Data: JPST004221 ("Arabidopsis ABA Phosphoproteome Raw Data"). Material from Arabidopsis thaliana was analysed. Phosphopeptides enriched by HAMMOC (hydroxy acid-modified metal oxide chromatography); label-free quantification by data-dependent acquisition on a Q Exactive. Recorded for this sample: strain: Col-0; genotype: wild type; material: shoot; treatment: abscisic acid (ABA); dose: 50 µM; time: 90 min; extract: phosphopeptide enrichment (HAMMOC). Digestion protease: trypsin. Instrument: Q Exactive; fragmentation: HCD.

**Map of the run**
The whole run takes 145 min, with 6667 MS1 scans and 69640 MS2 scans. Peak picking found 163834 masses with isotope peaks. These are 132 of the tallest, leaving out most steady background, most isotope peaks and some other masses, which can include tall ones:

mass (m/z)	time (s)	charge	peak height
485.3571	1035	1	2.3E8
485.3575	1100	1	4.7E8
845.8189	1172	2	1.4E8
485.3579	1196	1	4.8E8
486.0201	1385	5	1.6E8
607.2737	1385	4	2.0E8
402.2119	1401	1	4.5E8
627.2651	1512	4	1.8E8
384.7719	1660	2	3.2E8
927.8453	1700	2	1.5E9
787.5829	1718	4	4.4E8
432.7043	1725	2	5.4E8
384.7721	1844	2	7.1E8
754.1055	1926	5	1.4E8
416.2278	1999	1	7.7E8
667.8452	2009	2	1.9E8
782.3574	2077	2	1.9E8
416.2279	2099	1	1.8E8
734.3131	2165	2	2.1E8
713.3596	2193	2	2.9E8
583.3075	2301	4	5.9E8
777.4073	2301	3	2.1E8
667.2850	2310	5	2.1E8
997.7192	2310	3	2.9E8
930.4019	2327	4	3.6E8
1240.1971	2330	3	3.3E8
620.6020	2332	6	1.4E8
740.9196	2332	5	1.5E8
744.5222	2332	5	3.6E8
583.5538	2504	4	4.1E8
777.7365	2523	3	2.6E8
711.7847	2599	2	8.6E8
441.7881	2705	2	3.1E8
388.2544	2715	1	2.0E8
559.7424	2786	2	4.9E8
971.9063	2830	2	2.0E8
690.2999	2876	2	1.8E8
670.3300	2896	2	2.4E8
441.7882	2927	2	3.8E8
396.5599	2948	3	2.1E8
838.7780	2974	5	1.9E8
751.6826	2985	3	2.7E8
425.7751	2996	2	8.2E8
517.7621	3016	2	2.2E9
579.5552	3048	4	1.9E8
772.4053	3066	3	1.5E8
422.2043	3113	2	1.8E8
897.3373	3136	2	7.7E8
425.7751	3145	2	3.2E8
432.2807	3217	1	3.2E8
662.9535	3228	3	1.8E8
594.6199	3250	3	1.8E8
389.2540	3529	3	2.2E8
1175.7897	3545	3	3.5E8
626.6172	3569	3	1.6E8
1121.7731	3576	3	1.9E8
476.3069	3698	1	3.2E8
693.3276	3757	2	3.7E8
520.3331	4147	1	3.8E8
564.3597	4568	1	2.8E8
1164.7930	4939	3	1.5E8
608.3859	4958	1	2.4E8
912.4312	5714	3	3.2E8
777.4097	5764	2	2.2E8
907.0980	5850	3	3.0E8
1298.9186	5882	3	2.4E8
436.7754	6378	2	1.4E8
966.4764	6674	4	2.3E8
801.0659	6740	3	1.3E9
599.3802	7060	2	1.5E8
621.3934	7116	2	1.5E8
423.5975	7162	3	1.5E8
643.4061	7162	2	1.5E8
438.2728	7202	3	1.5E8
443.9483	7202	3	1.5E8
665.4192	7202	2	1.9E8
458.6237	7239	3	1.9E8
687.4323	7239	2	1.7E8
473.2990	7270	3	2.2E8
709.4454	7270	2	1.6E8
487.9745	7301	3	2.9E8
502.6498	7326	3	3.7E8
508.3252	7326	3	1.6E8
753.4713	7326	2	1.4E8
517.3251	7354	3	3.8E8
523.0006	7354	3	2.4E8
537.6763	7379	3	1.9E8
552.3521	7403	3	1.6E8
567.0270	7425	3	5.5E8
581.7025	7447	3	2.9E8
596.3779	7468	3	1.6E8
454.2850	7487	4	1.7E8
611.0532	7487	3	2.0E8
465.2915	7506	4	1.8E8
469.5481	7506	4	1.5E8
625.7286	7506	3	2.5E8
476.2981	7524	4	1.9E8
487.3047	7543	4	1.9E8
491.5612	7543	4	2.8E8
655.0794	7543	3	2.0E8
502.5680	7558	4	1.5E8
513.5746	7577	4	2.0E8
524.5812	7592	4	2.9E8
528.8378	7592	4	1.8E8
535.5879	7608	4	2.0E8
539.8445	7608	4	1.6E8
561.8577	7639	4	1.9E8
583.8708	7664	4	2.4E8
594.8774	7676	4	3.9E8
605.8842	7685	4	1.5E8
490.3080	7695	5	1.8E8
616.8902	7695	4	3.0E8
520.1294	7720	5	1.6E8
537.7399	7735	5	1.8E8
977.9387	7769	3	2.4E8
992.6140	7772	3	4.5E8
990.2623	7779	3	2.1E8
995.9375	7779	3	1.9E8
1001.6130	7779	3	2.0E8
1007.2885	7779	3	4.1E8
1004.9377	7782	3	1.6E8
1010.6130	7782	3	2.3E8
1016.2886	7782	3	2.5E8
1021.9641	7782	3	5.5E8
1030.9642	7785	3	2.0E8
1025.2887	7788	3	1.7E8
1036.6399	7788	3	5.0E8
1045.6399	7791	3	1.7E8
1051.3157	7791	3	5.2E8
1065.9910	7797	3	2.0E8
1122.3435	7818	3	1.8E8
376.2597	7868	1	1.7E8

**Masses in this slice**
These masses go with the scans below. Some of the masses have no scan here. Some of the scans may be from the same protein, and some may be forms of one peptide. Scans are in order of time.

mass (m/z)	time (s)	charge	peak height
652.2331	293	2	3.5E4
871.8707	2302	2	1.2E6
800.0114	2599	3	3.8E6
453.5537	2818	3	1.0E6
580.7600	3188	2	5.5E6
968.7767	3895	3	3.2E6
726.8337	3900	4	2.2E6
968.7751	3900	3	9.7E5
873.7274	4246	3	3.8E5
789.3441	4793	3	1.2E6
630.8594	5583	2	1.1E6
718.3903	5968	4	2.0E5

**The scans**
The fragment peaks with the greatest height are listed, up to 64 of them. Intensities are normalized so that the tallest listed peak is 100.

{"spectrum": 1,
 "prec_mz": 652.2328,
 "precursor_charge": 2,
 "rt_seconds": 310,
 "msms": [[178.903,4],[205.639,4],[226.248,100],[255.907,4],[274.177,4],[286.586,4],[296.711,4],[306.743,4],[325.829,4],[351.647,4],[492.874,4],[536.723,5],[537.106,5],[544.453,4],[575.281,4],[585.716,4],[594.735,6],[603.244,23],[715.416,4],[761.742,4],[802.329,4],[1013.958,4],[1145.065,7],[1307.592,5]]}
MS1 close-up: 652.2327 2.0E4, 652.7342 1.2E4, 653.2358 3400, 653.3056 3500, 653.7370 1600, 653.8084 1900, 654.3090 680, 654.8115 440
Ion assignments: no assignments
Putative IDs: no peptide assigned

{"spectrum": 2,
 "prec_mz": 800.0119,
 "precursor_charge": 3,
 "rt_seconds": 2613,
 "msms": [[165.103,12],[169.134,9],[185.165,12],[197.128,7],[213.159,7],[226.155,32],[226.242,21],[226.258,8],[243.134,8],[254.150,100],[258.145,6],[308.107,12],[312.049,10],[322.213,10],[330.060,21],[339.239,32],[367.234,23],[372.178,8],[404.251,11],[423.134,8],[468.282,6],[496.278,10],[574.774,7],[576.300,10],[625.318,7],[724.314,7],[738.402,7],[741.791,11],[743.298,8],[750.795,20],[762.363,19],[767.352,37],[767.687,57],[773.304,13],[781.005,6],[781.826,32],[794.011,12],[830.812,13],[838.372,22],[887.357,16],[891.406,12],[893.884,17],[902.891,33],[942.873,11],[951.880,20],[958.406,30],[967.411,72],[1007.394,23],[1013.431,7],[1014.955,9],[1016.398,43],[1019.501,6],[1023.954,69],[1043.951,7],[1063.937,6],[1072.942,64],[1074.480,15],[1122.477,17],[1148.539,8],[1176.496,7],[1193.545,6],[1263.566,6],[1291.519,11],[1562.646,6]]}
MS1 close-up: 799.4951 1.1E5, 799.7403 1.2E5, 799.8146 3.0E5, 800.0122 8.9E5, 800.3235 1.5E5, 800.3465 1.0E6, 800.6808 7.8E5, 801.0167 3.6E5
Ion assignments: y3 404.25 | y5 576.30 | y7 762.36 | y8 891.41 | y9 1019.50 | y10 1148.54 | y10^2+ 574.77 | y11 1263.57 | y13^2+ 773.30 | y14^2+ 830.81 | y15^2+ 887.36 | y16^2+ 951.88 | y17^2+ 1016.40 | y18^2+ 1072.94 | y19^2+ 1122.48 | y20^3+ 781.01 | b3 254.15 | b4 367.23 | b5 496.28 | b6 625.32 | b7 738.40 | y2-18 258.15 | y13-98^2+ 724.31 | y14-98 1562.65 | y14-98^2+ 781.83 | y15-98^2+ 838.37 | y16-98^2+ 902.89 | y16-18^2+ 942.87 | y17-98^2+ 967.41 | y17-18^2+ 1007.39 | y18-98^2+ 1023.95 | y18-18^2+ 1063.94 | a3 226.16 | a4 339.24 | a5 468.28 | p-98^3+ 767.35 | p-18^3+ 794.01 | int. PV-28 169.13 | int. VI-28 185.17 | int. PV 197.13 | int. VI 213.16 | int. IE 243.13 | int. IEE 372.18 | p-98^3+ iso1 767.69
Putative IDs:
#1 GPVIEEIDS(ph)DDEKEGEGDKEK [0.99]
Protein: AT4g22740/T12H17_130 (At4g22740, Q940N4)

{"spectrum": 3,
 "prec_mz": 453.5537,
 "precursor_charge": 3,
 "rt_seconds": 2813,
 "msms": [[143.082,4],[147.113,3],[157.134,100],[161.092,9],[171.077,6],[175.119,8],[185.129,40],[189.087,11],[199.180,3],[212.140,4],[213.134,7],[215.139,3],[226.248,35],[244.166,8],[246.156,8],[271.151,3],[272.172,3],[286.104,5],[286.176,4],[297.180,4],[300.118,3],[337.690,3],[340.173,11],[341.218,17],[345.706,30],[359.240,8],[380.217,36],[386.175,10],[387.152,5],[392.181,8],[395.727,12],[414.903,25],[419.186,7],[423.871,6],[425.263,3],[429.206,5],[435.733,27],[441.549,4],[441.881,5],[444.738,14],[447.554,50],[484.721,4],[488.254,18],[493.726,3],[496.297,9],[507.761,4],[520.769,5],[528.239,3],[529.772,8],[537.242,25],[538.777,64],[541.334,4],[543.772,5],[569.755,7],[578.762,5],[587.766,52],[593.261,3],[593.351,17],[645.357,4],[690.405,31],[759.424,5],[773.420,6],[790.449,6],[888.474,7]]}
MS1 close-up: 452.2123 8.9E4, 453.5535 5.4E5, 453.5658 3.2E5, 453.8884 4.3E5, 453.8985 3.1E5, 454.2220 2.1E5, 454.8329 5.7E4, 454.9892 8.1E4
Ion assignments: y1 175.12 | y2 246.16 | y3 359.24 | y4 496.30 | y5 593.35 | y5^2+ 297.18 | y6 690.41 | y6^2+ 345.71 | y7^2+ 429.21 | y8^2+ 493.73 | y9^2+ 537.24 | y10^2+ 587.77 | y10^3+ 392.18 | b2 185.13 | b3 286.18 | y7-98 759.42 | y7-98^2+ 380.22 | y8-98 888.47 | y8-98^2+ 444.74 | y8-18^2+ 484.72 | y9-98^2+ 488.25 | y9-18^2+ 528.24 | y10-98^2+ 538.78 | y10-18^2+ 578.76 | a2 157.13 | p-18^3+ 447.55 | int. TS-28 161.09 | int. TS-18 171.08 | int. TS 189.09 | int. LT 215.14
Putative IDs:
#1 ALTSES(ph)PPHLAR [0.99]
Protein: hypothetical protein (AT9943_LOCUS8151, A0A7G2ECE6)

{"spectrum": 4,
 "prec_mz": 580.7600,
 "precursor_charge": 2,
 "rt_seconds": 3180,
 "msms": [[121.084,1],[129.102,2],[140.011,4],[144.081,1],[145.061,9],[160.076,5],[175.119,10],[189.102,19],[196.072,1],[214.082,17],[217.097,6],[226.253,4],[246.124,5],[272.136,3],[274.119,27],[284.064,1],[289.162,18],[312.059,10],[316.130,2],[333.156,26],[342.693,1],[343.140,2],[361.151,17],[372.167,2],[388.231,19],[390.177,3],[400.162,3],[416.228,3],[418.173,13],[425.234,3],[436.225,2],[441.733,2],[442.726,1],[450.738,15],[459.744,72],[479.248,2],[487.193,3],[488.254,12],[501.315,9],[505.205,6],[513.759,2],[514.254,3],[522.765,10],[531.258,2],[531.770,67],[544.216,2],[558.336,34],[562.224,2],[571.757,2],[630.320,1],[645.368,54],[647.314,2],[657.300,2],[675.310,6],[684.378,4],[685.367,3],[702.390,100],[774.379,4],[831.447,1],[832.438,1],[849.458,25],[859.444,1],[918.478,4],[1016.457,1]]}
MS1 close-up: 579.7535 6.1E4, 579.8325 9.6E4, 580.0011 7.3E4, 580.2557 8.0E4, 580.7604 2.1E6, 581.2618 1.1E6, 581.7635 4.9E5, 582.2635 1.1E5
Ion assignments: y1 175.12 | y2 289.16 | y3 388.23 | y4 501.32 | y5 558.34 | y6 645.37 | y7 702.39 | y8 849.46 | y8^2+ 425.23 | y9 1016.46 | b2 145.06 | b3 312.06 | y2-17 272.14 | y7-18 684.38 | y7-17 685.37 | y7-18^2+ 342.69 | y8-18 831.45 | y8-17 832.44 | y8-18^2+ 416.23 | y9-98 918.48 | y9-98^2+ 459.74 | y10-98^2+ 488.25 | b3-98 214.08 | b4-98 361.15 | b5-98 418.17 | b6-98 505.21 | b7-98 562.22 | b8-98 675.31 | b9-98 774.38 | a3 284.06 | p-98^2+ 531.77 | p-18^2+ 571.76
Putative IDs:
#1 SGS(ph)FGSGLVNR [0.99]
Protein: AT4g22740/T12H17_130 (At4g22740, Q940N4)

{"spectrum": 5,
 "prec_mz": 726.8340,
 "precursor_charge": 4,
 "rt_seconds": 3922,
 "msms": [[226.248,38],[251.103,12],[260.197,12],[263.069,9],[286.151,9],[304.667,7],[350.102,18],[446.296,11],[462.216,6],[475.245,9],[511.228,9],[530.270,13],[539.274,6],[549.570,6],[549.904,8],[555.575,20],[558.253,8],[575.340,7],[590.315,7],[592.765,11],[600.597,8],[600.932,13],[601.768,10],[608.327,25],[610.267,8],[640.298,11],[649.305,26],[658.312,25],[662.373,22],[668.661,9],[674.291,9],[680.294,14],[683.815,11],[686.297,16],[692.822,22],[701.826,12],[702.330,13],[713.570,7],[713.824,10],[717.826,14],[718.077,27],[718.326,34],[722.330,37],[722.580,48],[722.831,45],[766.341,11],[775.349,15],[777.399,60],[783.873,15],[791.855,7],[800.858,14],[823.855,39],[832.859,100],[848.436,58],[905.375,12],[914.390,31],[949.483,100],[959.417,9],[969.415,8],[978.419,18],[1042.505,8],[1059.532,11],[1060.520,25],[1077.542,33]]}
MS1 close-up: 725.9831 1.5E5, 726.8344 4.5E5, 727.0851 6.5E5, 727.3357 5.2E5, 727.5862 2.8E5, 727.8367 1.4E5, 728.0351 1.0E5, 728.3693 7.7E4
Ion assignments: y2 260.20 | y4 446.30 | y5 575.34 | y6 662.37 | y7 777.40 | y8 848.44 | y9 949.48 | y9^2+ 475.25 | y10 1077.54 | y10^2+ 539.27 | b2 286.15 | b9^2+ 558.25 | b10^2+ 601.77 | b11^2+ 658.31 | b12^2+ 701.83 | b13^2+ 775.35 | b14^2+ 832.86 | b14^3+ 555.58 | b15^2+ 914.39 | b16^2+ 978.42 | b17^3+ 686.30 | y10-18 1059.53 | y10-17 1060.52 | y10-18^2+ 530.27 | b5-98 608.33 | b5-98^2+ 304.67 | b10-18^2+ 592.77 | b11-18^2+ 649.31 | b12-18^2+ 692.82 | b13-18^2+ 766.34 | b14-98^2+ 783.87 | b14-18^2+ 823.86 | b16-18^2+ 969.42 | p-18^4+ 722.33 | p-17^4+ 722.58 | int. M(ox)D 263.07 | int. SM(ox)D 350.10 | b12^2+ iso1 702.33 | p-17^4+ iso1 722.83
Putative IDs:
#1 ERPRS(ph)PPTNSLSM(ox)DYQTADSESVLK [0.98]
Protein: Topless-related protein 4 (TPR4, Q27GK7)

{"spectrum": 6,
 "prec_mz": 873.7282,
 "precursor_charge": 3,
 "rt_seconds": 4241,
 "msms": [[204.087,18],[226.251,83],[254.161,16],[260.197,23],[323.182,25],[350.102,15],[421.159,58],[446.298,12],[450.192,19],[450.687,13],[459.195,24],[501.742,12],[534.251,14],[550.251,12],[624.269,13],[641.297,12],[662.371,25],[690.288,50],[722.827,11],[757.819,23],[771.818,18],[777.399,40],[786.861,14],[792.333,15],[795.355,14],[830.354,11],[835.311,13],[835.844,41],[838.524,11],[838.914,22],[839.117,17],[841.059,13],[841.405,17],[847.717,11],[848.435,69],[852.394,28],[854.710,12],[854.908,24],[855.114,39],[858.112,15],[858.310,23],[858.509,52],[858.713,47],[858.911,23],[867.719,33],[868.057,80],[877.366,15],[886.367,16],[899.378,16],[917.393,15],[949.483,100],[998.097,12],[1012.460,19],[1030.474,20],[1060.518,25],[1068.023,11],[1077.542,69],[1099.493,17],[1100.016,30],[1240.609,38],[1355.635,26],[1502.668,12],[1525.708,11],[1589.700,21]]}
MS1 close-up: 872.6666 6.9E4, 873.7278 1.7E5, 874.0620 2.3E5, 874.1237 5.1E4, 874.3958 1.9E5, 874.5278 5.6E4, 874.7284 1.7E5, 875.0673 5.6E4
Compared with scan 5, the neutral mass is about 285.14 Da lighter. Recurring here: scan 5's y2, y4, y6, y7, y8, y9 and y10. Moved by the same mass, divided by the ion's charge: scan 5's b10^2+ to 459.20 (b8^2+ here), b14^2+ to 690.29 (b12^2+ here), b15^2+ to 771.82 (b13^2+ here), b16^2+ to 835.84 (b14^2+ here).
Ion assignments: y2 260.20 | y4 446.30 | y6 662.37 | y7 777.40 | y8 848.44 | y9 949.48 | y10 1077.54 | y11 1240.61 | y12 1355.64 | y13 1502.67 | y14 1589.70 | y14^2+ 795.36 | y20^2+ 1100.02 | b2 254.16 | b3 421.16 | b7 830.35 | b8 917.39 | b8^2+ 459.20 | b9 1030.47 | b12^2+ 690.29 | b13^2+ 771.82 | b14^2+ 835.84 | b15^2+ 886.37 | y10-17 1060.52 | y14-64 1525.71 | b3-98 323.18 | b8-18 899.38 | b8-18^2+ 450.19 | b8-17^2+ 450.69 | b9-18 1012.46 | b10-18 1099.49 | b10-18^2+ 550.25 | b12-98^2+ 641.30 | b13-98^2+ 722.83 | b14-98^2+ 786.86 | b15-18^2+ 877.37 | p-98^3+ 841.06 | p-64^3+ 852.39 | p-18^3+ 867.72 | p-17^3+ 868.06 | int. SM(ox)D 350.10
Putative IDs:
#1 PRS(ph)PPTNSLSM(ox)DYQTADSESVLK [0.98]
Protein: Topless-related protein 4 (TPR4, Q27GK7)

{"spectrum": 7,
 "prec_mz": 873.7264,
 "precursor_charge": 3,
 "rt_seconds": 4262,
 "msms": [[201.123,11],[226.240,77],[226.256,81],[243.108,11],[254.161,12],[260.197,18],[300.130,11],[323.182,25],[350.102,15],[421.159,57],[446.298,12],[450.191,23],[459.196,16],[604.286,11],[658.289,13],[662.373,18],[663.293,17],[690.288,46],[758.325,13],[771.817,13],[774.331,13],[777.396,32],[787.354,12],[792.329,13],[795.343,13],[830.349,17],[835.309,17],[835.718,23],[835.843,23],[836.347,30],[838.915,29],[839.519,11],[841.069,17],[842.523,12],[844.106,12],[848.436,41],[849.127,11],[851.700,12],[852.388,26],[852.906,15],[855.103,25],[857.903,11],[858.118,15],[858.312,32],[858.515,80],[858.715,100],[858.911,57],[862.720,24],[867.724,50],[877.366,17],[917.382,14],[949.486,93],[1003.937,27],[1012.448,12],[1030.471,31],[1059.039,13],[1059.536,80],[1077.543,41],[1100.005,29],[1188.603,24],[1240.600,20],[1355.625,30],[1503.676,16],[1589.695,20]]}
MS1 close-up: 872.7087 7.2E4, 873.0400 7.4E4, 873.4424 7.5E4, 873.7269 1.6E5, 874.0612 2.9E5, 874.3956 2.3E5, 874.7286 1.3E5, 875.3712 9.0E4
Same precursor as scan 6 and at about the same time. Recurring here: scan 6's y8, y9, y10, y11, y12, y14, y14^2+ and y20^2+.
Ion assignments: y2 260.20 | y4 446.30 | y6 662.37 | y7 777.40 | y8 848.44 | y9 949.49 | y10 1077.54 | y11 1240.60 | y12 1355.63 | y14 1589.70 | y14^2+ 795.34 | y20^2+ 1100.01 | b2 254.16 | b3 421.16 | b7 830.35 | b8 917.38 | b8^2+ 459.20 | b9 1030.47 | b12^2+ 690.29 | b13^2+ 771.82 | b14^2+ 835.84 | y10-18 1059.54 | b3-98 323.18 | b8-18^2+ 450.19 | b9-18 1012.45 | b15-18^2+ 877.37 | p-98^3+ 841.07 | p-64^3+ 852.39 | p-18^3+ 867.72 | int. SL 201.12 | int. SM(ox)D 350.10 | b14^2+ iso1 836.35
Putative IDs:
#1 PRS(ph)PPTNSLSM(ox)DYQTADSESVLK [0.98]
Protein: Topless-related protein 4 (TPR4, Q27GK7)

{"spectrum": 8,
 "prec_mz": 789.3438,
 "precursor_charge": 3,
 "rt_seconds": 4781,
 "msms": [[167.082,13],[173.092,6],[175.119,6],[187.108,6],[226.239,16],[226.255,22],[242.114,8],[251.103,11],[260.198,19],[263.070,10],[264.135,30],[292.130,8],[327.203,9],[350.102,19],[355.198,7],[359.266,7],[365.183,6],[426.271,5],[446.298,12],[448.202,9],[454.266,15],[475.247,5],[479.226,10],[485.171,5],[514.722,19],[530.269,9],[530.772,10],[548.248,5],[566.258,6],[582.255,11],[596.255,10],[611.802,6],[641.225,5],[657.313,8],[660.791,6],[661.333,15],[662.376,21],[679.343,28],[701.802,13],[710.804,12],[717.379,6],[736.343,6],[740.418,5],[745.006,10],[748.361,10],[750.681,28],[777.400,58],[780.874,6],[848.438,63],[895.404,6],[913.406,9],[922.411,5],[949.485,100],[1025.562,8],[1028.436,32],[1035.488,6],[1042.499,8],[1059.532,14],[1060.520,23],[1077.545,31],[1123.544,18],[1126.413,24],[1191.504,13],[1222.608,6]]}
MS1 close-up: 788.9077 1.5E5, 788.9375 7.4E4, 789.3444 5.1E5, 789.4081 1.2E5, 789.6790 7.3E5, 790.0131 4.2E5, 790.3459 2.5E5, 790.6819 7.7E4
Against scan 7, the neutral mass is about 253.15 Da lighter. The peaks in common include that scan's y2, y4, y6, y7, y8, y9 and y10.
Ion assignments: y2 260.20 | y3 359.27 | y4 446.30 | y6 662.38 | y7 777.40 | y8 848.44 | y9 949.49 | y9^2+ 475.25 | y10 1077.55 | b10 1126.41 | y10-18 1059.53 | y10-17 1060.52 | y10-18^2+ 530.27 | y11-18 1222.61 | y11-18^2+ 611.80 | b2-98 167.08 | b3-98 264.14 | b4-98 365.18 | b5-98 479.23 | b6-98 566.26 | b7-98 679.34 | b9-98 913.41 | b10-98 1028.44 | b11-98 1191.50 | int. TA 173.09 | int. SV 187.11 | int. M(ox)D 263.07 | int. YQ 292.13 | int. SM(ox)D 350.10 | y10-18^2+ iso1 530.77
Putative IDs:
#1 S(ph)PPTNSLSM(ox)DYQTADSESVLK [0.98]
Protein: Topless-related protein 4 (TPR4, Q27GK7)

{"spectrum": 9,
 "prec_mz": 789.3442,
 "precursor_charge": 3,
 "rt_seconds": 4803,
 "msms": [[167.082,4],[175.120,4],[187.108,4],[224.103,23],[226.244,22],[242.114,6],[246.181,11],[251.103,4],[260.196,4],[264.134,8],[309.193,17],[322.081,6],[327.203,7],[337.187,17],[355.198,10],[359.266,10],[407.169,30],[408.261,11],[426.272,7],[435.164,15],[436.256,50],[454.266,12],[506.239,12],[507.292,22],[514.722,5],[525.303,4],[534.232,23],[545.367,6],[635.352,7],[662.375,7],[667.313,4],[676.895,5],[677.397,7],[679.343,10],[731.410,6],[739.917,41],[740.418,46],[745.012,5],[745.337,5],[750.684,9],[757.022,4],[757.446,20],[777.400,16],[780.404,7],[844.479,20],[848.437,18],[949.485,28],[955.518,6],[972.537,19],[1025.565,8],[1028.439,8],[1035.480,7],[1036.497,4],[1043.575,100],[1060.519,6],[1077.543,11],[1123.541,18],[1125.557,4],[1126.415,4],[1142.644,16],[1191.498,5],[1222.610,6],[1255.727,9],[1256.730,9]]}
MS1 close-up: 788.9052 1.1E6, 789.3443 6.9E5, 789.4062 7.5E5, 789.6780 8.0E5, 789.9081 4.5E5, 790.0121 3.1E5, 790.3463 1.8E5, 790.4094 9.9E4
The same precursor as scan 8 and at about the same time. Recurring here: that scan's b10, y2, y3, y6, y7, y8, y9 and y10.
Ion assignments: y2 260.20 | y3 359.27 | y6 662.38 | y7 777.40 | y8 848.44 | y9 949.49 | y10 1077.54 | b10 1126.42 | y10-17 1060.52 | b2-98 167.08 | b3-98 264.13 | b7-98 679.34 | b10-98 1028.44 | b11-98 1191.50
Putative IDs:
#1 S(ph)PPTNSLSM(ox)DYQTADSESVLK [0.90]
#2 SPPTNS(ph)LSM(ox)DYQTADSESVLK [0.05]
These differ only in where the modification sits.
Protein: Topless-related protein 4 (TPR4, Q27GK7)

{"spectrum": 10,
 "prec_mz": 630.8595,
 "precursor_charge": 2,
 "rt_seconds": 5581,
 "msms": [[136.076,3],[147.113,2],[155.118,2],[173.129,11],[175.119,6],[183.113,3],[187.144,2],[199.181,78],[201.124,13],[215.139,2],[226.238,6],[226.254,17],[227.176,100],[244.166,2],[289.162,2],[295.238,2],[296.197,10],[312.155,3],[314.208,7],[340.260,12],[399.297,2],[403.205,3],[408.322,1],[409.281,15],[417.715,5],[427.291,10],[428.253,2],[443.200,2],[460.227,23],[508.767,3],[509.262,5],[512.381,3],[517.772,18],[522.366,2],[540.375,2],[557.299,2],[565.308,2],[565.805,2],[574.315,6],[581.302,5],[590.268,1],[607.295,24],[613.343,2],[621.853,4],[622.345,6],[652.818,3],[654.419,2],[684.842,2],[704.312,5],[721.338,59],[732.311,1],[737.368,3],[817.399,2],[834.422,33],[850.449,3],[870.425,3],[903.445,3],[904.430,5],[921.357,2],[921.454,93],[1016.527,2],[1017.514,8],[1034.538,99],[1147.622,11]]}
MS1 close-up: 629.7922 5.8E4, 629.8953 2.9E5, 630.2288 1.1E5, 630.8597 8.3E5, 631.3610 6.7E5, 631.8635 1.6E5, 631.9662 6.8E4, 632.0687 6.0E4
Ion assignments: y1 175.12 | y2 289.16 | y3 403.21 | y4 460.23 | y5 607.30 | y6 721.34 | y7 834.42 | y7^2+ 417.72 | y8 921.45 | y9 1034.54 | y9^2+ 517.77 | y10 1147.62 | y10^2+ 574.32 | b2 227.18 | b3 340.26 | b4 427.29 | b5 540.38 | b6 654.42 | y4-17 443.20 | y5-17 590.27 | y6-17 704.31 | y7-17 817.40 | y8-18 903.45 | y8-17 904.43 | y9-18 1016.53 | y9-17 1017.51 | y9-18^2+ 508.77 | y9-17^2+ 509.26 | y10-18^2+ 565.31 | y10-17^2+ 565.81 | b4-18 409.28 | b5-18 522.37 | a2 199.18 | a4 399.30 | a5 512.38 | p-18^2+ 621.85 | p-17^2+ 622.35 | int. LS-28 173.13 | int. LS-18 183.11 | int. LS 201.12 | int. LLS-18 296.20 | int. LLS 314.21 | int. LSLN 428.25
Putative IDs:
#1 ILLSLNFGNNR [0.50]
#2 LLLSLNFGNNR [0.50]
I/L variants: identical fragment masses.
Protein: Leucine-rich repeat (LRR) family protein (At1g33600, Q9FW48)

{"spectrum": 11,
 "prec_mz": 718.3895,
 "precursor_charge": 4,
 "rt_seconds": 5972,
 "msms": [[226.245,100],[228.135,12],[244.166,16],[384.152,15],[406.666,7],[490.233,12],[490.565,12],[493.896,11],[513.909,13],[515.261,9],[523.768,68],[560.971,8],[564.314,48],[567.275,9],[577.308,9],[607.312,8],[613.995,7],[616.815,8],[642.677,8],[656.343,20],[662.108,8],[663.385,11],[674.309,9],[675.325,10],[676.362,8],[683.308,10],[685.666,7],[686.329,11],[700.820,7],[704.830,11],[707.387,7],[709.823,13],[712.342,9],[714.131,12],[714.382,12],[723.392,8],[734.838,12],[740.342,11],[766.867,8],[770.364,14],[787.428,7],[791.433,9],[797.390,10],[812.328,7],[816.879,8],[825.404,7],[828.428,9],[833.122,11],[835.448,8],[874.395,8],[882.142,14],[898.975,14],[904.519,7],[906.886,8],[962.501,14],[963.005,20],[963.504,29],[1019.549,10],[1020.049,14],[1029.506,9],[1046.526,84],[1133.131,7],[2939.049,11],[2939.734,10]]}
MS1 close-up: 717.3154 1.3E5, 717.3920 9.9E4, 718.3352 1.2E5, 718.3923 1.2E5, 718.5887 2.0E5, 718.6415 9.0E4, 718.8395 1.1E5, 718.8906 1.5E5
Ion assignments: y2 244.17 | y5 607.31 | y7 791.43 | y8 904.52 | y18^3+ 663.39 | b2 228.14 | b9^2+ 567.28 | b10^2+ 616.82 | b14^3+ 560.97 | b17^3+ 656.34 | b8-17^2+ 490.23 | b12-17^2+ 714.38 | p-17^4+ 714.13
Putative IDs:
#1 VQFHQDQIHVLVVHASQLAIYEAPK [0.90]
Protein: Topless-related protein 4 (TPR4, Q27GK7)

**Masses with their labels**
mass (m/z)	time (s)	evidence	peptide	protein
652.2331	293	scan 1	unknown	-
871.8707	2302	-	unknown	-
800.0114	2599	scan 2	GPVIEEIDS(ph)DDEKEGEGDKEK	AT4g22740/T12H17_130 (Q940N4)
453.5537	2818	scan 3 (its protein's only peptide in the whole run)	ALTSES(ph)PPHLAR	hypothetical protein (A0A7G2ECE6) (rests on one peptide)
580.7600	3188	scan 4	SGS(ph)FGSGLVNR	AT4g22740/T12H17_130 (Q940N4)
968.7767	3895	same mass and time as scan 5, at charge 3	ERPRS(ph)PPTNSLSM(ox)DYQTADSESVLK	TPR4
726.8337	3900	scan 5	ERPRS(ph)PPTNSLSM(ox)DYQTADSESVLK	TPR4
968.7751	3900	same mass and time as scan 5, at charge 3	ERPRS(ph)PPTNSLSM(ox)DYQTADSESVLK	TPR4
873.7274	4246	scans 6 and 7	PRS(ph)PPTNSLSM(ox)DYQTADSESVLK	TPR4
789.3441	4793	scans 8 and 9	S(ph)PPTNSLSM(ox)DYQTADSESVLK	TPR4
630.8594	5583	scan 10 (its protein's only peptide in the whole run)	ILLSLNFGNNR (I or L uncertain)	Leucine-rich repeat (LRR) family protein (Q9FW48) (rests on one peptide)
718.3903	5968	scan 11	VQFHQDQIHVLVVHASQLAIYEAPK	TPR4

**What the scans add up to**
- Scans 2 and 4: 2 peptides of AT4g22740/T12H17_130 (At4g22740, Q940N4). These scans cover residues 107-127 and 310-320 of its 356 residues.
- Scans 5, 6, 7, 8, 9 and 11: 4 peptides of Topless-related protein 4 (TPR4, Q27GK7). These scans cover residues 284-308 and 985-1009 of its 1135 residues.